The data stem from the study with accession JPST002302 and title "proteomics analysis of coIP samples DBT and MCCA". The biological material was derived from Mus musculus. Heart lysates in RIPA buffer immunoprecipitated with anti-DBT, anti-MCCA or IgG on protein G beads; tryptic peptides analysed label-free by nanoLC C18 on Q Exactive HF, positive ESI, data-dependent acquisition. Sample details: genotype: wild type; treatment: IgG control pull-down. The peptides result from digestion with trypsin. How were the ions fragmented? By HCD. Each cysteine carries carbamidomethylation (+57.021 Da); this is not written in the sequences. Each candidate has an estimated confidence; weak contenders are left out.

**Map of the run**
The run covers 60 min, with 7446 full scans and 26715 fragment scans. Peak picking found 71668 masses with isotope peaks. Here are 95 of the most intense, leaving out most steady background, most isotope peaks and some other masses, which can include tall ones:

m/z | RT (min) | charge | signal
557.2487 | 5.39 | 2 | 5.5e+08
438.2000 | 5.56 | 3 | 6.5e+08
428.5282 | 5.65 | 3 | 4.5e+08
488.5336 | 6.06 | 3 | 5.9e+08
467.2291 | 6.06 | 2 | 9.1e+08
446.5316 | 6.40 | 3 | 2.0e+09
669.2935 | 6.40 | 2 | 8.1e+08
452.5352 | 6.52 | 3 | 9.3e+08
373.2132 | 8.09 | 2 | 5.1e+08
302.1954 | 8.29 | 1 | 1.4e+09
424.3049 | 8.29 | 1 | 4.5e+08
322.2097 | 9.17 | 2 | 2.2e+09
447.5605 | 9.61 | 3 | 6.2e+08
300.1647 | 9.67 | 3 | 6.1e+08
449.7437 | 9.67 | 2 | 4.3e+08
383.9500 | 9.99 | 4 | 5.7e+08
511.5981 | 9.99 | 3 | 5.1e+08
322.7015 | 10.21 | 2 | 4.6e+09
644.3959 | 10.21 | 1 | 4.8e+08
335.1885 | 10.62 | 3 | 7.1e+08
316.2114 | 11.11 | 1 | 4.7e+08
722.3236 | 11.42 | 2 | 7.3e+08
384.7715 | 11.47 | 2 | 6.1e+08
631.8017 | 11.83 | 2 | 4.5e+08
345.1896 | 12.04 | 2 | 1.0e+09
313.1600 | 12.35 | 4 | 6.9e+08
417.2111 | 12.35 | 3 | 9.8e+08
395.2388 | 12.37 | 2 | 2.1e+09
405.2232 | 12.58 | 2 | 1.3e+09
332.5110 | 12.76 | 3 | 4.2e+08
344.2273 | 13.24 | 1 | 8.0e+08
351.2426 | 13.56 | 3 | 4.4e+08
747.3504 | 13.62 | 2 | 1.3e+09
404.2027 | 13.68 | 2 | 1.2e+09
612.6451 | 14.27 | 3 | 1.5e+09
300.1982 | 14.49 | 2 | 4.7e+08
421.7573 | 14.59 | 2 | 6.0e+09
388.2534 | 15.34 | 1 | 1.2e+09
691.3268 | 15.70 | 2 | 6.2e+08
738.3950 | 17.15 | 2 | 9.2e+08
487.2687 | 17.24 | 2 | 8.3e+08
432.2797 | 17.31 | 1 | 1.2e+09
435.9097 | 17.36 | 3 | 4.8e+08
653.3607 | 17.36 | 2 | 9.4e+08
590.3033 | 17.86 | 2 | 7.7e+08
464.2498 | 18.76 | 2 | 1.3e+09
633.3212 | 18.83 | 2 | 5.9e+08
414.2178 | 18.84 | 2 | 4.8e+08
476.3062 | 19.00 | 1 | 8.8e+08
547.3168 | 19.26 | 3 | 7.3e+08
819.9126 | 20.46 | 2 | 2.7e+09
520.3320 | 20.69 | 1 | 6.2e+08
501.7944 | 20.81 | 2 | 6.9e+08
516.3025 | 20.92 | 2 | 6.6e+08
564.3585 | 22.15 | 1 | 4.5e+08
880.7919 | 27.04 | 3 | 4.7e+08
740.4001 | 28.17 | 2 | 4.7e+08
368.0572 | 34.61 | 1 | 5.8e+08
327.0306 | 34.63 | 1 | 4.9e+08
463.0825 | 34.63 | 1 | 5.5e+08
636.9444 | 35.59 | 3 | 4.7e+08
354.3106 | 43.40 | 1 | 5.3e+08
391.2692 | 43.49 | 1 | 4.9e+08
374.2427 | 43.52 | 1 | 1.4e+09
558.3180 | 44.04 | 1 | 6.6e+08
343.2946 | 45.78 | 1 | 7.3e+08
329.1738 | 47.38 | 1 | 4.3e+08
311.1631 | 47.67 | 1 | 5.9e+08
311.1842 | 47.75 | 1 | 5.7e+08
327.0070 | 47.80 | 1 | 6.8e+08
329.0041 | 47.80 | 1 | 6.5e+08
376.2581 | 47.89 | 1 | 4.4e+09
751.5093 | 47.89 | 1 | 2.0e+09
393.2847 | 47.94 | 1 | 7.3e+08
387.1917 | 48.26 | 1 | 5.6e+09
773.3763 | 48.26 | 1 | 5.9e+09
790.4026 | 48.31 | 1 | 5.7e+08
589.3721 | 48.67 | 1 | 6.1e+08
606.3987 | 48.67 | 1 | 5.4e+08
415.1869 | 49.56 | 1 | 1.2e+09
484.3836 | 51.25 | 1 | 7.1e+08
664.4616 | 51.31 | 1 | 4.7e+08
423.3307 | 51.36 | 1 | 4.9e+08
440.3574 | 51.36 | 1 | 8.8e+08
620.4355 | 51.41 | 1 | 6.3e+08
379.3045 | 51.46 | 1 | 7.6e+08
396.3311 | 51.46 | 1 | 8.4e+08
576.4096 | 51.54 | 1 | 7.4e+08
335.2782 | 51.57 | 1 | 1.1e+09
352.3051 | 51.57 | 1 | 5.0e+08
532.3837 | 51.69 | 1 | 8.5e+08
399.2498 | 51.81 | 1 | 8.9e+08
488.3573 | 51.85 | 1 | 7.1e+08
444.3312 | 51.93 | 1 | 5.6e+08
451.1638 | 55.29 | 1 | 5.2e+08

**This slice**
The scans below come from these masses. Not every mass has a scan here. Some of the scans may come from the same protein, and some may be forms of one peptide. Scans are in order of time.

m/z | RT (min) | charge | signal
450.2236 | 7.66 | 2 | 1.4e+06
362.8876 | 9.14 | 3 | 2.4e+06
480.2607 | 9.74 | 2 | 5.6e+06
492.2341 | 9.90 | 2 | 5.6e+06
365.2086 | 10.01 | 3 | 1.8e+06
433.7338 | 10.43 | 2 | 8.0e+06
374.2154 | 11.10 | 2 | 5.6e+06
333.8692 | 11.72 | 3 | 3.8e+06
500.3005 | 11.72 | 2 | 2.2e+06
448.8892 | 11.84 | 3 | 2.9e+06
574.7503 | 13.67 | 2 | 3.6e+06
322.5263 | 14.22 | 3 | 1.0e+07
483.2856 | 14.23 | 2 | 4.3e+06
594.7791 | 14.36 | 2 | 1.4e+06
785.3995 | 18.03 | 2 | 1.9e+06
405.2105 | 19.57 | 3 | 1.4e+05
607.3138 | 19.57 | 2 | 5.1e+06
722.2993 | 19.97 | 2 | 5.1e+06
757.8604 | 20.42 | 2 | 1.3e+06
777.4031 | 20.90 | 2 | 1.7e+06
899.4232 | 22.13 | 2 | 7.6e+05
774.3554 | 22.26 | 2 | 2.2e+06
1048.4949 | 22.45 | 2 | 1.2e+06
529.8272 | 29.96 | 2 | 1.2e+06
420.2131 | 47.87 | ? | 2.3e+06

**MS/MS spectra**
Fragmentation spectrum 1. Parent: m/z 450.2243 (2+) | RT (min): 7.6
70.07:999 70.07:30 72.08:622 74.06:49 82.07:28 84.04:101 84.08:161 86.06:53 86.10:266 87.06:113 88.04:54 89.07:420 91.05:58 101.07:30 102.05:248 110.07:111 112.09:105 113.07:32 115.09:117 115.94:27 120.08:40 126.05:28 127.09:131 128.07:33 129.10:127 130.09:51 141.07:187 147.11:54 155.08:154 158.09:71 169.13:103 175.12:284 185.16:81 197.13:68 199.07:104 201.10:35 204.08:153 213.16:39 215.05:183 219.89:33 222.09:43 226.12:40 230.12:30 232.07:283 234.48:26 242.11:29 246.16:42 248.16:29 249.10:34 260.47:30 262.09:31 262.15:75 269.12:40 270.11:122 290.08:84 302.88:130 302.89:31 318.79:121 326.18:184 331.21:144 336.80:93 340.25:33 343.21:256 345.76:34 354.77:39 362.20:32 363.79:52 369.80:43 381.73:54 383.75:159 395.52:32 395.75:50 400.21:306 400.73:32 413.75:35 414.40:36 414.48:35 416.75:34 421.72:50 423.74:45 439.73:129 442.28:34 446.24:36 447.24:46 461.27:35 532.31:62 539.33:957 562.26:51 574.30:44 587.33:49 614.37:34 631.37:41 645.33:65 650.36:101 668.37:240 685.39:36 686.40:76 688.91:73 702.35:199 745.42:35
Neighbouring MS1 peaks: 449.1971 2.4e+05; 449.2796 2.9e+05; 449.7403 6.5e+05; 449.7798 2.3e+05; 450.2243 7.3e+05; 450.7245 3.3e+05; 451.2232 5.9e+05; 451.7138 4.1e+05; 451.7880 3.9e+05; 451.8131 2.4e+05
Likeliest peptide: ACEPVPAR
P(correct): 0.99
Fragment ions: P immonium = 70.07 | y5 = 539.33 | V immonium = 72.08 | y1 = 175.12 | b2 = 232.07 | y3 = 343.21 | E immonium = 102.05 | y6 = 668.37 | y3-NH3 = 326.18 | a2 = 204.08 | R-NH3 immonium = 112.09 | E-H2O immonium = 84.04 | y6-H2O = 650.36 | y1-NH3 = 158.09 | y2 = 246.16 | y4 = 442.28
Looks chimeric with: VPGAQDGVR [z=2] - b2 = 197.13 | y3 = 331.21 | y4 = 446.24 | y6 = 645.33 | y7 = 702.35

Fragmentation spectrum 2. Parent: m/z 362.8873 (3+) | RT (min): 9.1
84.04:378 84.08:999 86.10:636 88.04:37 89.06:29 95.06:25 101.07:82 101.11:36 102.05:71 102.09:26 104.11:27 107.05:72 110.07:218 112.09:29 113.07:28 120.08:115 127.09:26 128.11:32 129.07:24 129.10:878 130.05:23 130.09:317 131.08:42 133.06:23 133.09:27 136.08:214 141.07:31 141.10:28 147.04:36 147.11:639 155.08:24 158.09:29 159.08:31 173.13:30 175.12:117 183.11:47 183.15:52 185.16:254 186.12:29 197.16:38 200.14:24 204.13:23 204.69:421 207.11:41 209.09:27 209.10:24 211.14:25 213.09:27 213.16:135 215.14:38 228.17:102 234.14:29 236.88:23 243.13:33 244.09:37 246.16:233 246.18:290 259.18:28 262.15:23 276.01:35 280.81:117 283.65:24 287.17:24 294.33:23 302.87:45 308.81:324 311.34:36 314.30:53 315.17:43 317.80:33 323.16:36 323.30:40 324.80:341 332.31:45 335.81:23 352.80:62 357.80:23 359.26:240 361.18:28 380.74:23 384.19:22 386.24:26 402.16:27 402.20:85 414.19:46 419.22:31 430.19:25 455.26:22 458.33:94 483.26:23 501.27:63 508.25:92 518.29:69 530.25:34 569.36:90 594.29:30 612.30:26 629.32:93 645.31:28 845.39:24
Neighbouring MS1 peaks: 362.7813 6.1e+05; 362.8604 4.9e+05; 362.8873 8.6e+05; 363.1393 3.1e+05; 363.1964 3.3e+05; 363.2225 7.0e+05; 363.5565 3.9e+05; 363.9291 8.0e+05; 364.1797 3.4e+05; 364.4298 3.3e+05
Likeliest peptide: VKGTDQVLVK
P(correct): 0.99
Fragment ions: K-NH3 immonium = 84.08 | y1-H2O = 129.10 | y1 = 147.11 | L/I immonium = 86.10 | Q-NH3 immonium = 84.04 | y1-NH3 = 130.09 | y2 = 246.18 | y3 = 359.26 | b2 = 228.17 | y4 = 458.33 | b6 = 629.32 | y5-NH3 = 569.36 | int. KGTD = 402.20 | Q immonium = 101.07 | b5 = 501.27 | b6²⁺ = 315.17 | D immonium = 88.04 | K immonium = 101.11 | int. GTDQ = 402.16 | b6-NH3 = 612.30 | b4 = 386.24 | b2-NH3 = 211.14 | int. KGT = 287.17 | b5-H2O = 483.26
Looks chimeric with: KIEAHFDAR [z=3] - y1 = 175.12 | y2 = 246.16 | y3 = 361.18 | y4 = 508.25 | y5 = 645.31 | y7 = 845.39

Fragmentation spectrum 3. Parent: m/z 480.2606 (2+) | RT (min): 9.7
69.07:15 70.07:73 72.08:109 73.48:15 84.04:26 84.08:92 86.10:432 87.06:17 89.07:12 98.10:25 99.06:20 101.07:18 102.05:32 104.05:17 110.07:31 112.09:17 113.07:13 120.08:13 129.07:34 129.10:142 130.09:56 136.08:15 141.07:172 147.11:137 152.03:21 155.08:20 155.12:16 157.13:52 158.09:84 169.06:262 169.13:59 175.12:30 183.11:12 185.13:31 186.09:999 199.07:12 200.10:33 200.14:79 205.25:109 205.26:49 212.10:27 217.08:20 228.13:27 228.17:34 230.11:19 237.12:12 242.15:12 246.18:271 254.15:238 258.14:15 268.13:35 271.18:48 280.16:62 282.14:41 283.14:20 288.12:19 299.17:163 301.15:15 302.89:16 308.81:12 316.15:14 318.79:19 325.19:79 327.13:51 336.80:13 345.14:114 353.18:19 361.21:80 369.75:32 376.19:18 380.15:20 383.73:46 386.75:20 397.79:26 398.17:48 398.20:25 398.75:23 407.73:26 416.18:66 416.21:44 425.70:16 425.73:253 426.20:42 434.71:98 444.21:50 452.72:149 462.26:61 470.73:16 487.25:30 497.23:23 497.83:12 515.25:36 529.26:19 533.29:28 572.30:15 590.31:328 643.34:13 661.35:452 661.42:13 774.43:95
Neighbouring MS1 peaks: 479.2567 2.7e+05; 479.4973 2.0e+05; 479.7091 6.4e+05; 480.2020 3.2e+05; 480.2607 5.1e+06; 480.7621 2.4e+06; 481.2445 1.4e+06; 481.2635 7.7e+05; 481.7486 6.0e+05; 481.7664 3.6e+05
Likeliest peptide: ANIAGATDVK
P(correct): 0.99
Fragment ions: b2 = 186.09 | y7 = 661.35 | L/I immonium = 86.10 | y6 = 590.31 | y2 = 246.18 | b2-NH3 = 169.06 | b3 = 299.17 | y1-H2O = 129.10 | y1 = 147.11 | int. GATD = 345.14 | V immonium = 72.08 | y8 = 774.43 | K-NH3 immonium = 84.08 | a2 = 158.09 | y3 = 361.21 | int. NI-CO = 200.14 | y4 = 462.26 | y1-NH3 = 130.09 | int. IA-CO = 157.13 | a3 = 271.18 | b3-NH3 = 282.14 | int. AG = 129.07 | y2-H2O = 228.17 | int. AGA = 200.10 | int. IA = 185.13 | y5 = 533.29 | int. GAT-H2O = 212.10 | int. NI = 228.13 | int. TD = 217.08 | int. ATD = 288.12 | b4-NH3 = 353.18 | int. GAT = 230.11 | int. AG-CO = 101.07 | N immonium = 87.06 | y5-H2O²⁺ = 258.14 | int. AGAT = 301.15 | y6-H2O = 572.30 | int. TDV = 316.15 | y7-H2O = 643.34 | int. IAG = 242.15 | int. TD-H2O = 199.07

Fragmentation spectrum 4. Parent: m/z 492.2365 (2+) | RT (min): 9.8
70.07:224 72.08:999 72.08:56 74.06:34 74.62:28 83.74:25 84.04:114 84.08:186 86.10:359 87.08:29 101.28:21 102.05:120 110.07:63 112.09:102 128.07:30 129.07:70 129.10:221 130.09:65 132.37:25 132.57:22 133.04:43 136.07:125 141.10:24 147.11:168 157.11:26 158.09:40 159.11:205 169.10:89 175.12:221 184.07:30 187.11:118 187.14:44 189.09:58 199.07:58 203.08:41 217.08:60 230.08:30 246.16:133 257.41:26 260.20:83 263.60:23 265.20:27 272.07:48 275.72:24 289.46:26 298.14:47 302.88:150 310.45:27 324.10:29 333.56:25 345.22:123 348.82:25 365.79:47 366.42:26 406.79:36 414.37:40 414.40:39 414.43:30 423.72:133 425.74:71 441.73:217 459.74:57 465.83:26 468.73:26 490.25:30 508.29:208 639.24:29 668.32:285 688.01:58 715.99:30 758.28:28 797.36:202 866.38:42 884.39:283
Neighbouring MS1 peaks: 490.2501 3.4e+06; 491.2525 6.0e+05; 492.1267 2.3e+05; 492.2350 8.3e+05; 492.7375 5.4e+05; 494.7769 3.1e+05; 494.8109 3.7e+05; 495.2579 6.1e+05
Likeliest peptide: VSECYVAR
P(correct): 0.90
Fragment ions: V immonium = 72.08 | y5 = 668.32 | y7 = 884.39 | y1 = 175.12 | y4 = 508.29 | a2 = 159.11 | y6 = 797.36 | y2 = 246.16 | Y immonium = 136.07 | y3 = 345.22 | E immonium = 102.05 | b2 = 187.11 | E-H2O immonium = 84.04 | R-NH3 immonium = 112.09 | b2-H2O = 169.10 | int. SE = 217.08 | int. SE-H2O = 199.07 | int. SE-CO = 189.09 | b3-H2O = 298.14 | C(cam) immonium = 133.04 | y7-H2O = 866.38 | y1-NH3 = 158.09 | b5 = 639.24 | int. CY = 324.10 | y1-H2O = 157.11

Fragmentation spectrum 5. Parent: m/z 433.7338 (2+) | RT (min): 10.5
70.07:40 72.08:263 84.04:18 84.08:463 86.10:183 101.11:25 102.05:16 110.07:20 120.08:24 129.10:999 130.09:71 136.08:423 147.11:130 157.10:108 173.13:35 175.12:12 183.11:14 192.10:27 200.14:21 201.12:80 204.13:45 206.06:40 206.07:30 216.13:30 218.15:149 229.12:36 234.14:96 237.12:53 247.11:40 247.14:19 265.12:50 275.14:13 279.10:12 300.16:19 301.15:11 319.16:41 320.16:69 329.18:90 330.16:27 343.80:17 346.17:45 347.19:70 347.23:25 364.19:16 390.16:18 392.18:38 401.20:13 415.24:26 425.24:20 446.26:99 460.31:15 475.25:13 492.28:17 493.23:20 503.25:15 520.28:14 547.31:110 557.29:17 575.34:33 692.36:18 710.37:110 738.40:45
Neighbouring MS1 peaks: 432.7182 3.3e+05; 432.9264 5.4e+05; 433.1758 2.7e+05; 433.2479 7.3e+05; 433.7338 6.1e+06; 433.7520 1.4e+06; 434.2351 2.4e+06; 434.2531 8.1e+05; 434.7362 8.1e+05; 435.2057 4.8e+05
Likeliest peptide: GVYTVEAK
P(correct): 0.99
Fragment ions: a2 = 129.10 | K-NH3 immonium = 84.08 | Y immonium = 136.08 | V immonium = 72.08 | y2 = 218.15 | y1 = 147.11 | y6 = 710.37 | y5 = 547.31 | b2 = 157.10 | y4 = 446.26 | y3-H2O = 329.18 | y2-NH3 = 201.12 | y1-NH3 = 130.09 | y3 = 347.19 | b3 = 320.16 | int. YT-CO = 237.12 | int. YT = 265.12 | int. VYT-H2O = 346.17 | int. YT-H2O = 247.11 | int. VE = 229.12 | y3-NH3 = 330.16 | K immonium = 101.11 | y2-H2O = 200.14 | int. YTVE = 493.23 | int. VEA = 300.16 | E-H2O immonium = 84.04 | y6-H2O = 692.36 | a5 = 492.28 | int. VYT = 364.19 | E immonium = 102.05 | b5 = 520.28 | int. TVEA = 401.20
Looks chimeric with: KYDIISK [z=2] - y2 = 234.14 | y3 = 347.23 | y4 = 460.31 | y5 = 575.34 | y6 = 738.40

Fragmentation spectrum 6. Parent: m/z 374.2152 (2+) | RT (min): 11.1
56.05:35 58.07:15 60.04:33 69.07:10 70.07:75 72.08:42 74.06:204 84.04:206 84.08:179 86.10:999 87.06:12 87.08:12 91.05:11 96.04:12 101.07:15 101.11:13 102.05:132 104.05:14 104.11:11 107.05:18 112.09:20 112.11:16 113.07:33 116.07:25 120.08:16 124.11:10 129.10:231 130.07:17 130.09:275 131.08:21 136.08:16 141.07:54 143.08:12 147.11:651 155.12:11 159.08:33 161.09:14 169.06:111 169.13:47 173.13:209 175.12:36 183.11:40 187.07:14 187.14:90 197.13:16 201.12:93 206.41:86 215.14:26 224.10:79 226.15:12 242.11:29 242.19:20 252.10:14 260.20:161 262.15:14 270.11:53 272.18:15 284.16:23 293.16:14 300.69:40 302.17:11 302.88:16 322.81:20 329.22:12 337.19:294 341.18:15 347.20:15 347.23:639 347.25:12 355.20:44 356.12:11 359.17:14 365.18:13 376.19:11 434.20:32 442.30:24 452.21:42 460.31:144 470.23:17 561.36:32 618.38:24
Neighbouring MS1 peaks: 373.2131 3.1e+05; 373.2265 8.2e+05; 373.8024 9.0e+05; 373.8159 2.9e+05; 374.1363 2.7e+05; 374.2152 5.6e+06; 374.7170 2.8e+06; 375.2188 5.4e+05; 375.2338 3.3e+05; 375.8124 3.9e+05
Likeliest peptide: EGTLSIK
P(correct): 0.99
Fragment ions: L/I immonium = 86.10 | y1 = 147.11 | y3 = 347.23 | y1-NH3 = 130.09 | y1-H2O = 129.10 | int. LS-CO = 173.13 | E-H2O immonium = 84.04 | T immonium = 74.06 | K-NH3 immonium = 84.08 | y2 = 260.20 | y4 = 460.31 | a1 = 102.05 | b2-H2O = 169.06 | int. LS = 201.12 | int. TL-CO = 187.14 | b3-H2O = 270.11 | int. LS-H2O = 183.11 | y6-H2O²⁺ = 300.69 | S immonium = 60.04 | a2 = 159.08 | y5 = 561.36 | int. TL = 215.14 | y6 = 618.38 | y4-H2O = 442.30 | int. TLS-H2O = 284.16 | y2-H2O = 242.19 | b5-H2O = 470.23 | int. TL-H2O = 197.13 | y5-H2O²⁺ = 272.18 | b2 = 187.07 | K immonium = 101.11 | y3-H2O = 329.22 | int. TLS = 302.17

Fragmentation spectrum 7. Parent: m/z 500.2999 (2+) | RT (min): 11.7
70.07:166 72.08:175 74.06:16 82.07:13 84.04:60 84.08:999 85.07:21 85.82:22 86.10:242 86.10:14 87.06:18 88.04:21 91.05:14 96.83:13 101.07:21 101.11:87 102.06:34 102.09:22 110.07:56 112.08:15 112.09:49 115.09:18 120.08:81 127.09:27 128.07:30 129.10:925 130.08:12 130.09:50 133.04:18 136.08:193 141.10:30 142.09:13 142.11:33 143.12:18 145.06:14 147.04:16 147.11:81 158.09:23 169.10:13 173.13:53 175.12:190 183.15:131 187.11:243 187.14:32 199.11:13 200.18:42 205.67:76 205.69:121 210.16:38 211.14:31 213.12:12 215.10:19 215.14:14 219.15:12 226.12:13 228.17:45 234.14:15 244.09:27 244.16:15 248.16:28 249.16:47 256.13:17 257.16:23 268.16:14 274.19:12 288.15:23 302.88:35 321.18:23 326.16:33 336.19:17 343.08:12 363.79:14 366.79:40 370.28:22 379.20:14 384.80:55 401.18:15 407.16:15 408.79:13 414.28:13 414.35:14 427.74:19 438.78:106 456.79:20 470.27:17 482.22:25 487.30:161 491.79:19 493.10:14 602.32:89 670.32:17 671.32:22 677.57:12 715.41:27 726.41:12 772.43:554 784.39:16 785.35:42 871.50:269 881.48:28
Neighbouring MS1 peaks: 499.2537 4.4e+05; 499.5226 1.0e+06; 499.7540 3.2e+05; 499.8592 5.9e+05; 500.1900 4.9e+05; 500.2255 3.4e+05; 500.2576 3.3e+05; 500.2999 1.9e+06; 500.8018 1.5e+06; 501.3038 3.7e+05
Likeliest peptide: KVGIDNVVR
P(correct): 0.99
Fragment ions: K-NH3 immonium = 84.08 | y7 = 772.43 | y8 = 871.50 | L/I immonium = 86.10 | y1 = 175.12 | V immonium = 72.08 | y4 = 487.30 | y5 = 602.32 | a1 = 101.11 | R-NH3 immonium = 112.09 | b2 = 228.17 | a2 = 200.18 | b2-H2O = 210.16 | b2-NH3 = 211.14 | y6 = 715.41 | y1-NH3 = 158.09 | D immonium = 88.04 | prec-NH3²⁺ = 491.79 | y8-NH3²⁺ = 427.74 | N immonium = 87.06 | y4-NH3 = 470.27 | b3-NH3 = 268.16 | y2 = 274.19 | b7 = 726.41

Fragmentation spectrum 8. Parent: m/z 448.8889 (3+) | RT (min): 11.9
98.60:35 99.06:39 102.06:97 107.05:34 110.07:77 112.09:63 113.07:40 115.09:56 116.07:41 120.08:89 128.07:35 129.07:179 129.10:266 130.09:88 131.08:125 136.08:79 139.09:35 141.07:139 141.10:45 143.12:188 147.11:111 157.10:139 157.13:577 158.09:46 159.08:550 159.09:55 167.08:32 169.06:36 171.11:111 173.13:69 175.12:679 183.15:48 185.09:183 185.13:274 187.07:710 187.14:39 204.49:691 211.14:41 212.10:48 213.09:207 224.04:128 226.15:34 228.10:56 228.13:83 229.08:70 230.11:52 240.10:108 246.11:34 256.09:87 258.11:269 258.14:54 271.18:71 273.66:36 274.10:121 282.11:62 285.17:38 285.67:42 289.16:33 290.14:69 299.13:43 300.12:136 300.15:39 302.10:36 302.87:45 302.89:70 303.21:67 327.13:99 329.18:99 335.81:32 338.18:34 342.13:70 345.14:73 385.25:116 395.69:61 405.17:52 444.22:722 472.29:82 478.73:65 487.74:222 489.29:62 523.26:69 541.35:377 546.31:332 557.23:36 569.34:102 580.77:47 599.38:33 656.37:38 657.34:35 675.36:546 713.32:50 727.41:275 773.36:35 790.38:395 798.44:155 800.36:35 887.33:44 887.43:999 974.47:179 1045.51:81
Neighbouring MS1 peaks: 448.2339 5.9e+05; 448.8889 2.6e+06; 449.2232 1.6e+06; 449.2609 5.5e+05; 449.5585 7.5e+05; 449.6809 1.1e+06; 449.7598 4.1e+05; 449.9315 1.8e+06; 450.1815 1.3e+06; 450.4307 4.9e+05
Likeliest peptide: IADASPDEGWKR
P(correct): 0.99
Fragment ions: y7 = 887.43 | y7²⁺ = 444.22 | int. AD = 187.07 | y1 = 175.12 | a2 = 157.13 | int. AS = 159.08 | y5 = 675.36 | y6 = 790.38 | y4 = 546.31 | b2 = 185.13 | int. ADA = 258.11 | y8²⁺ = 487.74 | int. PD = 213.09 | int. SP = 185.09 | y8 = 974.47 | int. AS-H2O = 141.07 | int. SP-CO = 157.10 | int. SPD = 300.12 | int. AS-CO = 131.08 | int. DAS = 274.10 | y5-H2O²⁺ = 329.18 | E immonium = 102.06 | int. DAS-H2O = 256.09 | y9 = 1045.51 | int. ADAS = 345.14 | int. PDE = 342.13 | y9²⁺ = 523.26 | y2 = 303.21 | y8-H2O²⁺ = 478.73 | R-NH3 immonium = 112.09 | int. SPD-H2O = 282.11 | y3 = 489.29 | y6²⁺ = 395.69 | W immonium = 159.09 | int. PDEGWK = 713.32 | y10²⁺ = 580.77 | y1-NH3 = 158.09 | b3 = 300.15 | int. DEG = 302.10 | y4²⁺ = 273.66 | y5-H2O = 657.34 | y6-NH3 = 773.36 | y5²⁺ = 338.18 | int. SP-H2O = 167.08

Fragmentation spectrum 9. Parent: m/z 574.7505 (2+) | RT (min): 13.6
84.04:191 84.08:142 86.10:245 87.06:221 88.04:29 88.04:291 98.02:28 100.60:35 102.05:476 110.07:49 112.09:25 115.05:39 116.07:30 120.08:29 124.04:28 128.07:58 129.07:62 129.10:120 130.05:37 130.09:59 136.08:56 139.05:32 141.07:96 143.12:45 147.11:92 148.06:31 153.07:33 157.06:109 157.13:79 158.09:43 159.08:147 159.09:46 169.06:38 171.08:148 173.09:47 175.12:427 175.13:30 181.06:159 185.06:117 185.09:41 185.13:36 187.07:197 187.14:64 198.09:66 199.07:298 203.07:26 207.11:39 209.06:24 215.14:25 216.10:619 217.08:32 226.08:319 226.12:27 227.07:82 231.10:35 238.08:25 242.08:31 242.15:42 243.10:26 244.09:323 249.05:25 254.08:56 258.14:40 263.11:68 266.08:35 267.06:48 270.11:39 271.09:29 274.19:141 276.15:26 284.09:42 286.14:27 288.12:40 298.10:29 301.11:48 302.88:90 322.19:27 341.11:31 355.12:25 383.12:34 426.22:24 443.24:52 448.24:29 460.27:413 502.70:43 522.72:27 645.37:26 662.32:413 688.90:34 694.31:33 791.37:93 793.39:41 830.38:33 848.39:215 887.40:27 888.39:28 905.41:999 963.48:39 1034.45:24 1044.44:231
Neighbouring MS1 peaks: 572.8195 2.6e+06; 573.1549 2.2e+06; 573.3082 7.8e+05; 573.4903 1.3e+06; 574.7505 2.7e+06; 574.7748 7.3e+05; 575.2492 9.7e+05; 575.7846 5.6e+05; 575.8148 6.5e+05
Likeliest peptide: NEGGESDWVR
P(correct): 0.99
Fragment ions: y8 = 905.41 | a2 = 216.10 | E immonium = 102.05 | y1 = 175.12 | y5 = 662.32 | y3 = 460.27 | b2 = 244.09 | b2-H2O = 226.08 | int. ES-H2O = 199.07 | D immonium = 88.04 | a1 = 87.06 | y7 = 848.39 | int. EG = 187.07 | E-H2O immonium = 84.04 | int. EG-CO = 159.08 | y2 = 274.19 | int. SD-H2O = 185.06 | y6 = 791.37 | b2-NH3 = 227.07 | y3-NH3 = 443.24 | b3 = 301.11 | W immonium = 159.09 | y1-NH3 = 158.09 | b3-NH3 = 284.09 | int. GG = 115.05 | int. EG-H2O = 169.06 | y7-H2O = 830.38 | int. ES = 217.08 | b4-NH3 = 341.11 | y8-NH3 = 888.39 | y8-H2O = 887.40 | int. SD = 203.07 | R-NH3 immonium = 112.09 | y9 = 1034.45

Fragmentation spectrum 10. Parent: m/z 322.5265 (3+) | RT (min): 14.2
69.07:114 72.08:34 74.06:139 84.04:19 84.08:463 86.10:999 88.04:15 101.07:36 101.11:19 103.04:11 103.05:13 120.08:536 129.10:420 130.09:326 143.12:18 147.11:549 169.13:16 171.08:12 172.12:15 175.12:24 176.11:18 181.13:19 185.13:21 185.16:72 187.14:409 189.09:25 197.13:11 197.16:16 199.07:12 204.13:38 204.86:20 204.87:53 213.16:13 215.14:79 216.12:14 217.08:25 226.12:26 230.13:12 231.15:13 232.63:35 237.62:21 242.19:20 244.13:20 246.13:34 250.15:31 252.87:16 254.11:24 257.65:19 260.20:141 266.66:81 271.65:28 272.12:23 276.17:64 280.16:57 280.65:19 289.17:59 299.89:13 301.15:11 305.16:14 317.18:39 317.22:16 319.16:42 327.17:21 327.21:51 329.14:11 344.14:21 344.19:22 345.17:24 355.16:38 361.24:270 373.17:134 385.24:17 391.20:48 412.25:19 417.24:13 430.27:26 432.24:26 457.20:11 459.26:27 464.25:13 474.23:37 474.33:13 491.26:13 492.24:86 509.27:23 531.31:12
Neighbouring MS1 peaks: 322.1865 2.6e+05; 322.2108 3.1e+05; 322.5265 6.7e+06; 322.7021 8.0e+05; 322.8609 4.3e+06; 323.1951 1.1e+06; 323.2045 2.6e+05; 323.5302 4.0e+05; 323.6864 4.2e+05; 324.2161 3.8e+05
Likeliest peptide: FKDTITLK
P(correct): 0.99
Fragment ions: L/I immonium = 86.10 | y1 = 147.11 | F immonium = 120.08 | K-NH3 immonium = 84.08 | y1-H2O = 129.10 | int. TI-CO = 187.14 | y1-NH3 = 130.09 | y3 = 361.24 | y2 = 260.20 | y1²⁺ = 74.06 | b4 = 492.24 | int. TI = 215.14 | b2 = 276.17 | b3 = 391.20 | b4-H2O = 474.23 | int. DT-CO = 189.09 | int. DT = 217.08 | b6-NH3²⁺ = 345.17 | b4-H2O²⁺ = 237.62 | y2-H2O = 242.19 | int. KD = 244.13 | K immonium = 101.11 | y3²⁺ = 181.13 | D immonium = 88.04 | y3-H2O²⁺ = 172.12 | a4 = 464.25 | y4 = 474.33 | int. DT-H2O = 199.07 | int. TI-H2O = 197.13

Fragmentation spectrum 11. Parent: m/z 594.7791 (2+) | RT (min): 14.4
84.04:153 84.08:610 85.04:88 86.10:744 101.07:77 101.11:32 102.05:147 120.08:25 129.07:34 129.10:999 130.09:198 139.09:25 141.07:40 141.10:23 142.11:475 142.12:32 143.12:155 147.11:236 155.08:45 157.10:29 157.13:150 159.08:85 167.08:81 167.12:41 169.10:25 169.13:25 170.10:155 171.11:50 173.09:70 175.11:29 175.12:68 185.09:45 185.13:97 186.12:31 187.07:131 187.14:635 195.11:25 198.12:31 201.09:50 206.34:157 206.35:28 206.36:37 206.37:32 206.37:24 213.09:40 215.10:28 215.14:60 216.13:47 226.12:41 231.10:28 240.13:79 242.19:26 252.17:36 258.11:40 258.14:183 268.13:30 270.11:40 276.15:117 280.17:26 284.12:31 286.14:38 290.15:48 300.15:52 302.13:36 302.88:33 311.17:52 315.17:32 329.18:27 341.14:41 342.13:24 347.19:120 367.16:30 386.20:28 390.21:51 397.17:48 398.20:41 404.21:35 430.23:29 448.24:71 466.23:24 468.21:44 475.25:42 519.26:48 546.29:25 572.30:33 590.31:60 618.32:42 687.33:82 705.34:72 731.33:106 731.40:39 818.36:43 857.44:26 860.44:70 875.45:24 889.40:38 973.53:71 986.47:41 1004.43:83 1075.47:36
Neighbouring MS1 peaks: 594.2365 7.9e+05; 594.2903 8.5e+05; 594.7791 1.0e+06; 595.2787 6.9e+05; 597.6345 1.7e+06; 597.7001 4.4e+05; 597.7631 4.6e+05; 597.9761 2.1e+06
Compared with scan 8, this peptide measures about 156.10 Da lighter. Shared peaks include that scan's b2 and b3. Moved by the same mass: scan 8's y2 to 147.11 (y1 here), y4 to 390.21 (y3 here), y5 to 519.26 (y4 here), y7 to 731.33 (y6 here), y8 to 818.36 (y7 here).
Likeliest peptide: IADASPDEGWK
P(correct): 0.99
Fragment ions: y1-H2O = 129.10 | L/I immonium = 86.10 | K-NH3 immonium = 84.08 | y1 = 147.11 | y1-NH3 = 130.09 | E-H2O immonium = 84.04 | a2 = 157.13 | E immonium = 102.05 | y6 = 731.33 | b2 = 185.13 | y9 = 1004.43 | b3 = 300.15 | y3 = 390.21 | y4 = 519.26 | y7 = 818.36 | b2-H2O = 167.12 | int. ADA = 258.11 | y8 = 889.40 | y10 = 1075.47 | K immonium = 101.11 | int. PDE = 342.13

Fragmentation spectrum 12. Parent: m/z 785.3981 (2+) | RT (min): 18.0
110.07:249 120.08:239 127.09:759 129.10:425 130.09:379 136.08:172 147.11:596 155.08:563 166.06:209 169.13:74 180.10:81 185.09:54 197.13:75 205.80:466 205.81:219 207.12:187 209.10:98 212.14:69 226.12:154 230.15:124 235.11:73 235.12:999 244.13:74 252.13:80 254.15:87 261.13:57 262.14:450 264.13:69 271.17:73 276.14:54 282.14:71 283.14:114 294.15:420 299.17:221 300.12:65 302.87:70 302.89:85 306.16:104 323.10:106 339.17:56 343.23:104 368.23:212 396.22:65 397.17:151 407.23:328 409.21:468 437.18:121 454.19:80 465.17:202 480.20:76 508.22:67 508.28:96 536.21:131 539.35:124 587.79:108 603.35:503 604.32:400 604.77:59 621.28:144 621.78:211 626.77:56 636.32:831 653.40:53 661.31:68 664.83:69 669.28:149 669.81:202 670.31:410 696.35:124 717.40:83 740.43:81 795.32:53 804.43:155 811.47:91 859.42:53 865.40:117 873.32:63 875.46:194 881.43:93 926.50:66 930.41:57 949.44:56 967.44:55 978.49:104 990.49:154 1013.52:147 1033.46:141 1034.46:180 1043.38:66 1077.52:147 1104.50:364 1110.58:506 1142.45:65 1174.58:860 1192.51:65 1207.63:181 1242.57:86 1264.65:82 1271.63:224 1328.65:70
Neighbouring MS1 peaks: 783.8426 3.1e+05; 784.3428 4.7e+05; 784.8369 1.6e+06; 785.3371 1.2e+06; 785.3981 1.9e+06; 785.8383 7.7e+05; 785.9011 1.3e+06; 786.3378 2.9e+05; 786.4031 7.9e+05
Likeliest peptide: AGIGPPSDASNPVLM[Oxidation]K
P(correct): 0.99
Fragment ions: y11 = 1174.58 | y12²⁺ = 636.32 | y1 = 147.11 | y11-CH4SO = 1110.58 | y5 = 603.35 | y1-H2O = 129.10 | y2 = 294.15 | y12-CH4SO²⁺ = 604.32 | y1-NH3 = 130.09 | y3 = 407.23 | y12 = 1271.63 | b4 = 299.17 | a5 = 368.23 | y8 = 875.46 | y12-CH4SO = 1207.63 | y7 = 804.43 | y9 = 990.49 | int. PPSD = 397.17 | y10 = 1077.52 | y10-CH4SO = 1013.52 | y5-CH4SO = 539.35 | y2-CH4SO = 230.15 | y11²⁺ = 587.79 | y3-CH4SO = 343.23 | y8-CH4SO = 811.47 | y6 = 717.40 | y13-CH4SO = 1264.65 | y7-CH4SO = 740.43 | int. GPP = 252.13 | a4 = 271.17 | int. PPS = 282.14 | y13 = 1328.65 | int. PPS-H2O = 264.13 | y13²⁺ = 664.83 | y9-CH4SO = 926.50 | int. PSD = 300.12 | b5 = 396.22 | b11-H2O = 949.44 | int. GPPS = 339.17 | b11 = 967.44 | y2-H2O = 276.14 | y6-CH4SO = 653.40

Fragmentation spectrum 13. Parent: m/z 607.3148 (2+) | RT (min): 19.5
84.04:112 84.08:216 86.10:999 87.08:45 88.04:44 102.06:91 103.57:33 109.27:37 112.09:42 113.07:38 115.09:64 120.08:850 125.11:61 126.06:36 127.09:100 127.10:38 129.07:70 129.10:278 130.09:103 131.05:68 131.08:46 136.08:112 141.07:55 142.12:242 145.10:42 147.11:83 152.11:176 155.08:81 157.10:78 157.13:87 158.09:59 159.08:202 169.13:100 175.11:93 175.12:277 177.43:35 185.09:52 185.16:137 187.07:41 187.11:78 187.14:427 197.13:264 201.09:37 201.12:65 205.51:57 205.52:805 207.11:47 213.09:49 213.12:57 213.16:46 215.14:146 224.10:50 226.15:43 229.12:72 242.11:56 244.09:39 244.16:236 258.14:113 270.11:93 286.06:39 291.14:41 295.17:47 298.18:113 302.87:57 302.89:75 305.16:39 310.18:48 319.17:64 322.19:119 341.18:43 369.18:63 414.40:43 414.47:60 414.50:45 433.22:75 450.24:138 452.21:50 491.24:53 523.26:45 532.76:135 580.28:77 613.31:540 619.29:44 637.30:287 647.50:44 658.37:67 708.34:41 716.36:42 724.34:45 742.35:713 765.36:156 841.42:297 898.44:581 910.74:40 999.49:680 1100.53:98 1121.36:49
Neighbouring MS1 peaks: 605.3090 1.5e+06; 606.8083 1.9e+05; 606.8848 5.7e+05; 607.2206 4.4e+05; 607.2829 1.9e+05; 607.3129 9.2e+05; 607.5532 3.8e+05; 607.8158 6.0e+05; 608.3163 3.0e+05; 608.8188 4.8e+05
Likeliest peptide: LTTGVEYQFR
P(correct): 0.99
Fragment ions: L/I immonium = 86.10 | F immonium = 120.08 | y5 = 742.35 | y8 = 999.49 | y7 = 898.44 | y4 = 613.31 | a2 = 187.14 | y6 = 841.42 | int. GV-CO = 129.10 | y1 = 175.12 | b2-H2O = 197.13 | int. TG = 159.08 | b2 = 215.14 | y3 = 450.24 | y2 = 322.19 | b3-H2O = 298.18 | int. TGV = 258.14 | Y immonium = 136.08 | E-H2O immonium = 84.04 | y9 = 1100.53 | E immonium = 102.06 | int. GV = 157.10 | y3-NH3 = 433.22 | int. VE = 229.12 | int. VE-CO = 201.12 | y1-NH3 = 158.09 | int. TG-H2O = 141.07 | y8-H2O²⁺ = 491.24 | int. TG-CO = 131.08 | y5-H2O = 724.34 | R-NH3 immonium = 112.09 | y2-NH3 = 305.16

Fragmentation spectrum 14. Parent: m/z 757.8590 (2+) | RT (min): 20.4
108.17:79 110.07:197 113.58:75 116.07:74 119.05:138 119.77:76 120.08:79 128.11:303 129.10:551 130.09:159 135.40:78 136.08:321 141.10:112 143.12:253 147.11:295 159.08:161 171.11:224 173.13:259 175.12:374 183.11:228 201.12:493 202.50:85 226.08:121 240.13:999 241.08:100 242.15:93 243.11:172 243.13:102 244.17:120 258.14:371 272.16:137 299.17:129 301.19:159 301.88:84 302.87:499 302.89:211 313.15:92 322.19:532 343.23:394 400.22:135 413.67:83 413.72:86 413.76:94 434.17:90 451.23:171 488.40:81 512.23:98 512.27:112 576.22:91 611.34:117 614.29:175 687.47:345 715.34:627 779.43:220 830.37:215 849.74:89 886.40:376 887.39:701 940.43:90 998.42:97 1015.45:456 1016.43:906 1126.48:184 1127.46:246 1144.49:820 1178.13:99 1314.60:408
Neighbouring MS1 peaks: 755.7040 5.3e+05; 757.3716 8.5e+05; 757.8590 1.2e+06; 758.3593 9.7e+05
Likeliest peptide: VTGLQEGN[Deamidated]TYEFR
P(correct): 0.99
Fragment ions: b3-H2O = 240.13 | y8 = 1016.43 | y9 = 1144.49 | y7 = 887.39 | y5 = 715.34 | y2 = 322.19 | b2 = 201.12 | y11 = 1314.60 | y1 = 175.12 | b3 = 258.14 | Y immonium = 136.08 | a2 = 173.13 | int. GL-CO = 143.12 | y9-NH3 = 1127.46 | b2-H2O = 183.11 | int. GL = 171.11 | y6 = 830.37 | y9-H2O = 1126.48 | y4 = 614.29 | y3 = 451.23 | int. TG = 159.08 | int. TGL = 272.16 | int. TGLQ = 400.22 | int. GLQ = 299.17 | y8-H2O = 998.42 | int. LQ = 242.15 | F immonium = 120.08

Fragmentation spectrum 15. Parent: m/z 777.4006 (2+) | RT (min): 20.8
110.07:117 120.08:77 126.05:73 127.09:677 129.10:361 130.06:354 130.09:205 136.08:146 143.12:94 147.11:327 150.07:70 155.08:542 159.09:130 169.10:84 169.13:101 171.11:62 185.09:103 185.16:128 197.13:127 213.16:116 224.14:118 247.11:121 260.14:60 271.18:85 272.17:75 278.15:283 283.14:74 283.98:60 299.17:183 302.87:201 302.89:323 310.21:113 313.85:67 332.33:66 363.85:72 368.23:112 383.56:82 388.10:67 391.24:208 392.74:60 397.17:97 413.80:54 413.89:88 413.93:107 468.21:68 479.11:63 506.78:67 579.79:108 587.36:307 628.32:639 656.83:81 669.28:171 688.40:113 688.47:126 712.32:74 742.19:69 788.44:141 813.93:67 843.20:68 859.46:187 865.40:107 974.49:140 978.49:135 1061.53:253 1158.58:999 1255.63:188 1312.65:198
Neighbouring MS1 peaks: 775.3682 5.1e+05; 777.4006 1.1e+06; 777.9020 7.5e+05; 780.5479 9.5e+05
Relative to scan 12, the neutral mass is about 15.99 Da lighter. The peaks in common include that scan's b4 and y1. Shifted by that mass: scan 12's y2 to 278.15, y3 to 391.24, y5 to 587.36, y7 to 788.44, y8 to 859.46.
Likeliest peptide: AGIGPPSDASNPVLMK
P(correct): 0.99
Fragment ions: y11 = 1158.58 | int. GP-CO = 127.09 | y12²⁺ = 628.32 | int. GP = 155.08 | y1-H2O = 129.10 | y1 = 147.11 | y5 = 587.36 | y2 = 278.15 | y10 = 1061.53 | y3 = 391.24 | y1-NH3 = 130.09 | y13 = 1312.65 | y12 = 1255.63 | y8 = 859.46 | b4 = 299.17 | y7 = 788.44 | y9 = 974.49 | int. VL-CO = 185.16 | int. PV = 197.13 | b3-H2O = 224.14 | int. VL = 213.16 | int. PVL = 310.21 | y11²⁺ = 579.79 | int. PS = 185.09 | int. PV-CO = 169.13 | int. PPSD = 397.17 | int. GI-CO = 143.12 | a4 = 271.18 | y13²⁺ = 656.83 | int. GI = 171.11 | y2-H2O = 260.14

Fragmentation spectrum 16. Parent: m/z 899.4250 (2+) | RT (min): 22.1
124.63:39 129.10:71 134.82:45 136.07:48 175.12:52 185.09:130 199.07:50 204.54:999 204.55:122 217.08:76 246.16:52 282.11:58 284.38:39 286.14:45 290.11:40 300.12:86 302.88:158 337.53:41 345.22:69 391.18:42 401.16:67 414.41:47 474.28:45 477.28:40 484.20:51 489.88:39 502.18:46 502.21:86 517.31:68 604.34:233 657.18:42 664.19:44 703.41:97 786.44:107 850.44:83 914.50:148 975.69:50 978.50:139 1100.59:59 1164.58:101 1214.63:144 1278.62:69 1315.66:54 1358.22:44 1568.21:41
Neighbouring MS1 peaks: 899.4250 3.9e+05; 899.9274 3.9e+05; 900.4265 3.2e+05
Likeliest peptide: DTTTTNWQM[Oxidation]VSATVAR
P(correct): 0.99
Fragment ions: y6 = 604.34 | y9-CH4SO = 914.50 | y11-CH4SO = 1214.63 | y9 = 978.50 | y8-CH4SO = 786.44 | y10 = 1164.58 | y7 = 703.41 | b5-H2O = 502.21 | b3-H2O = 300.12 | y8 = 850.44 | b2 = 217.08 | y11 = 1278.62 | y3 = 345.22 | y5 = 517.31 | b4-H2O = 401.16 | y10-CH4SO = 1100.59 | y2 = 246.16 | y1 = 175.12 | b2-H2O = 199.07

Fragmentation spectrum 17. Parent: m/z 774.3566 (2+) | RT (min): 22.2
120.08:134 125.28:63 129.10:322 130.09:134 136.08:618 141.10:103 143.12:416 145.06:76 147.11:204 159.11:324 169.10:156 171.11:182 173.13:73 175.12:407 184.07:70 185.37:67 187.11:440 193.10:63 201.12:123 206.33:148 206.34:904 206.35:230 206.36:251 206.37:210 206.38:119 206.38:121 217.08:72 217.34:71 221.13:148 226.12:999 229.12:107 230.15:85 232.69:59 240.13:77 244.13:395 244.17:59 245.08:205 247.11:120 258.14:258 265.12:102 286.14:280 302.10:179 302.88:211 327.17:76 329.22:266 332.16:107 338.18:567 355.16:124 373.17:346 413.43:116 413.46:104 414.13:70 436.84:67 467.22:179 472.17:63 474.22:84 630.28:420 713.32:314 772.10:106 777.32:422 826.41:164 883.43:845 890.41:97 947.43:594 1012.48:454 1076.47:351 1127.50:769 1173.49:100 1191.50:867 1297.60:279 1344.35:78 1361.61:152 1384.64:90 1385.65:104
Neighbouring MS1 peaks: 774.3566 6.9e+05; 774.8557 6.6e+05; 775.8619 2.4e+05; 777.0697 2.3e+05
Likeliest peptide: VSGLDEGLM[Oxidation]YEYR
P(correct): 0.99
Fragment ions: b3-H2O = 226.12 | y9 = 1191.50 | y7-CH4SO = 883.43 | y9-CH4SO = 1127.50 | Y immonium = 136.08 | y7 = 947.43 | y2 = 338.18 | y8-CH4SO = 1012.48 | b2 = 187.11 | y5 = 777.32 | y4 = 630.28 | int. GL-CO = 143.12 | y1 = 175.12 | b3 = 244.13 | y8 = 1076.47 | int. SGLD = 373.17 | a2 = 159.11 | y5-CH4SO = 713.32 | int. GLD = 286.14 | y11-CH4SO = 1297.60 | int. SGL = 258.14 | int. DE = 245.08 | int. GL = 171.11 | y3 = 467.22 | int. DEG = 302.10 | y6-CH4SO = 826.41 | b2-H2O = 169.10 | y11 = 1361.61 | int. LD-CO = 201.12 | int. LD = 229.12 | y12-CH4SO iso1 = 1385.65 | y9-H2O = 1173.49 | y6 = 890.41 | y12-CH4SO = 1384.64 | y7²⁺ = 474.22 | int. SGL-H2O = 240.13 | int. SG = 145.06 | int. DE-CO = 217.08

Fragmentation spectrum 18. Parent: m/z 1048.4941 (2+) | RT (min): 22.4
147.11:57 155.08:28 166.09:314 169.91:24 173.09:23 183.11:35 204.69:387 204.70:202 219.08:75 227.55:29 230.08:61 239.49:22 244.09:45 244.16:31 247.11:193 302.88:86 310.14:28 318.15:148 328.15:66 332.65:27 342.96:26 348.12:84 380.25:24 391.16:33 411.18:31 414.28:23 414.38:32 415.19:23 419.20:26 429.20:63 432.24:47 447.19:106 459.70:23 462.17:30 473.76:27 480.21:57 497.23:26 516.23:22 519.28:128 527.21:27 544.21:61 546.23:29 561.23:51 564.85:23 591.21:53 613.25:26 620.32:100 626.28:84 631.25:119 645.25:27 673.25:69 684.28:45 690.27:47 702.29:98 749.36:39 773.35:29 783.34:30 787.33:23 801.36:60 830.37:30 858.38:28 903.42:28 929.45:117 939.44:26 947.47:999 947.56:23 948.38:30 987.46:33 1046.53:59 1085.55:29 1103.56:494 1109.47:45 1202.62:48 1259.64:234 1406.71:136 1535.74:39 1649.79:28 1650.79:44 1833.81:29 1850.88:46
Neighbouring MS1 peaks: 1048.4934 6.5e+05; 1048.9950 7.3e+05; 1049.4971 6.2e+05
Likeliest peptide: VM[Oxidation]AENEFGVGVPTETSDAVK
P(correct): 0.99
Fragment ions: y9 = 947.47 | y11 = 1103.56 | y13 = 1259.64 | b2 = 247.11 | b3 = 318.15 | y14 = 1406.71 | y5 = 519.28 | int. PTETSD = 631.25 | y9-H2O = 929.45 | b4 = 447.19 | y6 = 620.32 | b6-CH4SO = 626.28 | int. M[Oxidation]AE = 348.12 | int. M[Oxidation]A = 219.08 | b6-NH3 = 673.25 | int. PTE = 328.15 | int. PTET = 429.20 | b5-NH3 = 544.21 | y10 = 1046.53 | y1 = 147.11 | b5 = 561.23 | y12 = 1202.62 | y4 = 432.24 | b6 = 690.27 | int. EN = 244.09 | y16 iso1 = 1650.79 | y15 = 1535.74 | y7 = 749.36 | b2-CH4SO = 183.11 | int. NEF = 391.16 | int. M[Oxidation]AEN = 462.17 | y11-H2O = 1085.55 | y16 = 1649.79 | int. PTE-H2O = 310.14 | a4 = 419.20 | int. PTETS = 516.23

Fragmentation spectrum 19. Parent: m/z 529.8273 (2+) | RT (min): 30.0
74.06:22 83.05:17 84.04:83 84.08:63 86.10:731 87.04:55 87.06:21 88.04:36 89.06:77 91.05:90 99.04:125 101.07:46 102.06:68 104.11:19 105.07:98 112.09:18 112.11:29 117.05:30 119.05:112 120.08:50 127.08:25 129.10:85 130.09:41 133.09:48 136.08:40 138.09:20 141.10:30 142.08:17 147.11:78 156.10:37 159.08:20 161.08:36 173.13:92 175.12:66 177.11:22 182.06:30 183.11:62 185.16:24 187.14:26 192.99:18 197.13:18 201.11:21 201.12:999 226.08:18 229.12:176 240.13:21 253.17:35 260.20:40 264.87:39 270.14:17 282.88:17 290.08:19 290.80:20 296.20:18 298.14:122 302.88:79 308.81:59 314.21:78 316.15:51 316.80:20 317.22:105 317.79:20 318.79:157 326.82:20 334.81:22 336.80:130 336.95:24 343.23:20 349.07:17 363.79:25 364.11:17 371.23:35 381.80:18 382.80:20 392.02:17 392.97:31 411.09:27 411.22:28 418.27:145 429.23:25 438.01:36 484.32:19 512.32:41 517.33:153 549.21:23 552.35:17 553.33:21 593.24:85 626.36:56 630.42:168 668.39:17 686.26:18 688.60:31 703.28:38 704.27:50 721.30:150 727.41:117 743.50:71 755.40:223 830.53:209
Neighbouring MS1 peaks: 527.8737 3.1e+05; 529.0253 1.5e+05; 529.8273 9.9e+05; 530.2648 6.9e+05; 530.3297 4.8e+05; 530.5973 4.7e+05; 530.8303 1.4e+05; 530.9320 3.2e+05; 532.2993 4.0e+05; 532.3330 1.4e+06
Likeliest peptide: DLSLIVTGLK
P(correct): 0.99
Fragment ions: a2 = 201.12 | L/I immonium = 86.10 | y8 = 830.53 | b2 = 229.12 | y6 = 630.42 | y5 = 517.33 | y4 = 418.27 | b3-H2O = 298.14 | y3 = 317.22 | y1-H2O = 129.10 | y1 = 147.11 | int. LSL = 314.21 | y7 = 743.50 | K-NH3 immonium = 84.08 | b3 = 316.15 | y1-NH3 = 130.09 | y2 = 260.20 | a1 = 88.04 | int. IVTG = 371.23 | b4-H2O = 411.22 | b4 = 429.23 | T immonium = 74.06 | int. LSL-H2O = 296.20

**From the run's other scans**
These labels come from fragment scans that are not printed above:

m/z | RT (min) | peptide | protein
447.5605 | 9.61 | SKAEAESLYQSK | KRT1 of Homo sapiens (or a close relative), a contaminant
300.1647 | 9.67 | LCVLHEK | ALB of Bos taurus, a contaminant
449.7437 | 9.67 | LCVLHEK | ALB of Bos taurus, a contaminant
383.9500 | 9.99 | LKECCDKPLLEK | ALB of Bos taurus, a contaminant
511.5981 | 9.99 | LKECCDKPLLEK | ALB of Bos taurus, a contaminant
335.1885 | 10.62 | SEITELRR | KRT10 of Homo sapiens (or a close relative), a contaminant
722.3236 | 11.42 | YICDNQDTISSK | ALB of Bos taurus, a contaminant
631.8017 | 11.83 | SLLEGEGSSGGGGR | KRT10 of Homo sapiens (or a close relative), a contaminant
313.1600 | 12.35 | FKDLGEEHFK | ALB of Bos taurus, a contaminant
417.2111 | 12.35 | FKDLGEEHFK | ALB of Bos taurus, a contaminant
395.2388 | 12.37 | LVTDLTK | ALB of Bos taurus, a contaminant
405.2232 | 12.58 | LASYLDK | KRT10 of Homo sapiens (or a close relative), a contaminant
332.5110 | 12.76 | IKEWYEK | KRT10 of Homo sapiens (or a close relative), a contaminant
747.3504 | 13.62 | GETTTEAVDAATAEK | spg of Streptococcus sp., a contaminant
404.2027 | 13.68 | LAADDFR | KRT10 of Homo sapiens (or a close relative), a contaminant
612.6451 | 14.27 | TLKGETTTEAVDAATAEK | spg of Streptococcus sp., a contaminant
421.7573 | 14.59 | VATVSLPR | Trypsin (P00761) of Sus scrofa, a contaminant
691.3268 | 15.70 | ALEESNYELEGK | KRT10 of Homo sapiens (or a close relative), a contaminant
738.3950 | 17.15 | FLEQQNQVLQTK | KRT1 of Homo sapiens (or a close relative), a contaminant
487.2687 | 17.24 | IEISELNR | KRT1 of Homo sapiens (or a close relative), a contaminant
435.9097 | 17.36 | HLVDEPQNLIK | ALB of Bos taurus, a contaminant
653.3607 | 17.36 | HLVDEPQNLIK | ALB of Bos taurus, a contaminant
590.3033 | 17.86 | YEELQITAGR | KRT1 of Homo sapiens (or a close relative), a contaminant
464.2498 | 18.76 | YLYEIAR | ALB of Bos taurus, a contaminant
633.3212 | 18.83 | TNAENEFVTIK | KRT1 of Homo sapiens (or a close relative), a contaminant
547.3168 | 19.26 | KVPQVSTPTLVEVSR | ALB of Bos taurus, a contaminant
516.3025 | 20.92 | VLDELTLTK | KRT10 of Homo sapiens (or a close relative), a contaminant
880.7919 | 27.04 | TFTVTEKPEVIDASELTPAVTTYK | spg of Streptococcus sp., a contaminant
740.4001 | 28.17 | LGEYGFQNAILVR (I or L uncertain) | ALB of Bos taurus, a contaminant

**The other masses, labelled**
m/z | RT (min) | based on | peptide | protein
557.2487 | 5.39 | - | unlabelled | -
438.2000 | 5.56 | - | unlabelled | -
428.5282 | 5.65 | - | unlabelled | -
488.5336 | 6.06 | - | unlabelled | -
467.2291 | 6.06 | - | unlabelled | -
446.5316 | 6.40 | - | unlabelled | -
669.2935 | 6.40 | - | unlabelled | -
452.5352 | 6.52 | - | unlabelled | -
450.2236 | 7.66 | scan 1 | ACEPVPAR | Ttn
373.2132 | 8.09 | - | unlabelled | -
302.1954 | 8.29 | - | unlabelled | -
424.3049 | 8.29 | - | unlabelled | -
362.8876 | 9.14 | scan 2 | VKGTDQVLVK | Ttn
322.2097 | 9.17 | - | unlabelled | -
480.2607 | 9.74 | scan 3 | ANIAGATDVK | Ttn
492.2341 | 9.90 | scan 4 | VSECYVAR | Ttn
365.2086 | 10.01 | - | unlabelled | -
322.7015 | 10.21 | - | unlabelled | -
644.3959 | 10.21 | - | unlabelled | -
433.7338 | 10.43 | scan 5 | GVYTVEAK | Ttn
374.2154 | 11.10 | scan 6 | EGTLSIK | Ttn
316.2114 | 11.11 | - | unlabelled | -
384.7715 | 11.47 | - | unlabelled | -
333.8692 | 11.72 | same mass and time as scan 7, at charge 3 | KVGIDNVVR | Ttn
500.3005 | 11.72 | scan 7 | KVGIDNVVR | Ttn
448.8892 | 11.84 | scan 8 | IADASPDEGWKR | Ttn
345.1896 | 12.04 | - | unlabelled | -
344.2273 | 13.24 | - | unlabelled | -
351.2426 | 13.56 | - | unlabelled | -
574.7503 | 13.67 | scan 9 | NEGGESDWVR | Ttn
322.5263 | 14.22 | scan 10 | FKDTITLK | Ttn
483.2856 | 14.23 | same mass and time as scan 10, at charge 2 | FKDTITLK | Ttn
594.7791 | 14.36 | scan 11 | IADASPDEGWK | Ttn
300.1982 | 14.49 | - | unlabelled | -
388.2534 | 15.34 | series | likely an ethoxylated polymer, one of a series with steps of C2H4O | -
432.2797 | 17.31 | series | likely an ethoxylated polymer, one of a series with steps of C2H4O | -
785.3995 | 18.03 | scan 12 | AGIGPPSDASNPVLM[Oxidation]K | Ttn
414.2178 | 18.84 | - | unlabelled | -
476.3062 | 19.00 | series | likely an ethoxylated polymer, one of a series with steps of C2H4O | -
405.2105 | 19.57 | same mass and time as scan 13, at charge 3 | LTTGVEYQFR | Ttn
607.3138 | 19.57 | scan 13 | LTTGVEYQFR | Ttn
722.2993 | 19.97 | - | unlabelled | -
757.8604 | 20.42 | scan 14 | VTGLQEGN[Deamidated]TYEFR | Ttn
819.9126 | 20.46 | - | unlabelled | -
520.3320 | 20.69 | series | likely an ethoxylated polymer, one of a series with steps of C2H4O | -
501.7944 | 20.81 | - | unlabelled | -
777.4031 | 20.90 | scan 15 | AGIGPPSDASNPVLMK | Ttn
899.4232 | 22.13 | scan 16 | DTTTTNWQM[Oxidation]VSATVAR | Ttn
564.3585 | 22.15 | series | likely an ethoxylated polymer, one of a series with steps of C2H4O | -
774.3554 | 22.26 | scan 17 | VSGLDEGLM[Oxidation]YEYR | Ttn
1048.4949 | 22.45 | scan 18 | VM[Oxidation]AENEFGVGVPTETSDAVK | Ttn
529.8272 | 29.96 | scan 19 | DLSLIVTGLK | Ttn
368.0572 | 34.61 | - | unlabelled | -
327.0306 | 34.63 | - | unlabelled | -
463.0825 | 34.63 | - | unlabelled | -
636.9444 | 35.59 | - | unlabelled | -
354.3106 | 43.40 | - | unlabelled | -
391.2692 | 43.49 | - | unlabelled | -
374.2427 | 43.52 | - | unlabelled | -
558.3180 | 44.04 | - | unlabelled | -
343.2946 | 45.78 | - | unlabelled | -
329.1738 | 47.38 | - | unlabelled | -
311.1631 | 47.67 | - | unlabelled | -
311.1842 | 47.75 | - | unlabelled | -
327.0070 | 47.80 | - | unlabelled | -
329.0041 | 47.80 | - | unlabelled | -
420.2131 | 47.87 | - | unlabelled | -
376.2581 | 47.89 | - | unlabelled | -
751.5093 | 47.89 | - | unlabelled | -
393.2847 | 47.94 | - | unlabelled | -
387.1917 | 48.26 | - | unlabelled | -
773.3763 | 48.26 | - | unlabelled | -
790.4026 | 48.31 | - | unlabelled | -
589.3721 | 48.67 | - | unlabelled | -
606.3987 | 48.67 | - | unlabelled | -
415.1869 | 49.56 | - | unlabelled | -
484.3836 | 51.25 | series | likely an ethoxylated polymer, one of a series with steps of C2H4O | -
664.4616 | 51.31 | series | likely an ethoxylated polymer, one of a series with steps of C2H4O | -
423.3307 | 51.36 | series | likely an ethoxylated polymer, one of a series with steps of C2H4O | -
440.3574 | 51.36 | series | likely an ethoxylated polymer, one of a series with steps of C2H4O | -
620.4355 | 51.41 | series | likely an ethoxylated polymer, one of a series with steps of C2H4O | -
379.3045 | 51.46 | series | likely an ethoxylated polymer, one of a series with steps of C2H4O | -
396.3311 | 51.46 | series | likely an ethoxylated polymer, one of a series with steps of C2H4O | -
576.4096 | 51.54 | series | likely an ethoxylated polymer, one of a series with steps of C2H4O | -
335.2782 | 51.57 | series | likely an ethoxylated polymer, one of a series with steps of C2H4O | -
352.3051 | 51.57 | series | likely an ethoxylated polymer, one of a series with steps of C2H4O | -
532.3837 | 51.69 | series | likely an ethoxylated polymer, one of a series with steps of C2H4O | -
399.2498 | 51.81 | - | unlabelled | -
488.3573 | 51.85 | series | likely an ethoxylated polymer, one of a series with steps of C2H4O | -
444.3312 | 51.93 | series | likely an ethoxylated polymer, one of a series with steps of C2H4O | -
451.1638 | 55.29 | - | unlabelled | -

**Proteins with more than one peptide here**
- Scans 1, 2, 3, 4, 5, 6, 7, 8, 9, 10, 11, 12, 13, 14, 15, 16, 17, 18 and 19: 18 peptides of Titin (Ttn, A2ASS6). These scans cover residues 19968-19977, 20328-20339, 20431-20439, 20644-20653, 21854-21860, 22422-22434, 22441-22456, 23012-23021, 23256-23263, 25978-25997, 26235-26250, 26382-26389, 27437-27449, 27464-27471, 29816-29823, 33073-33082 and 34849-34858 of its 35213 residues.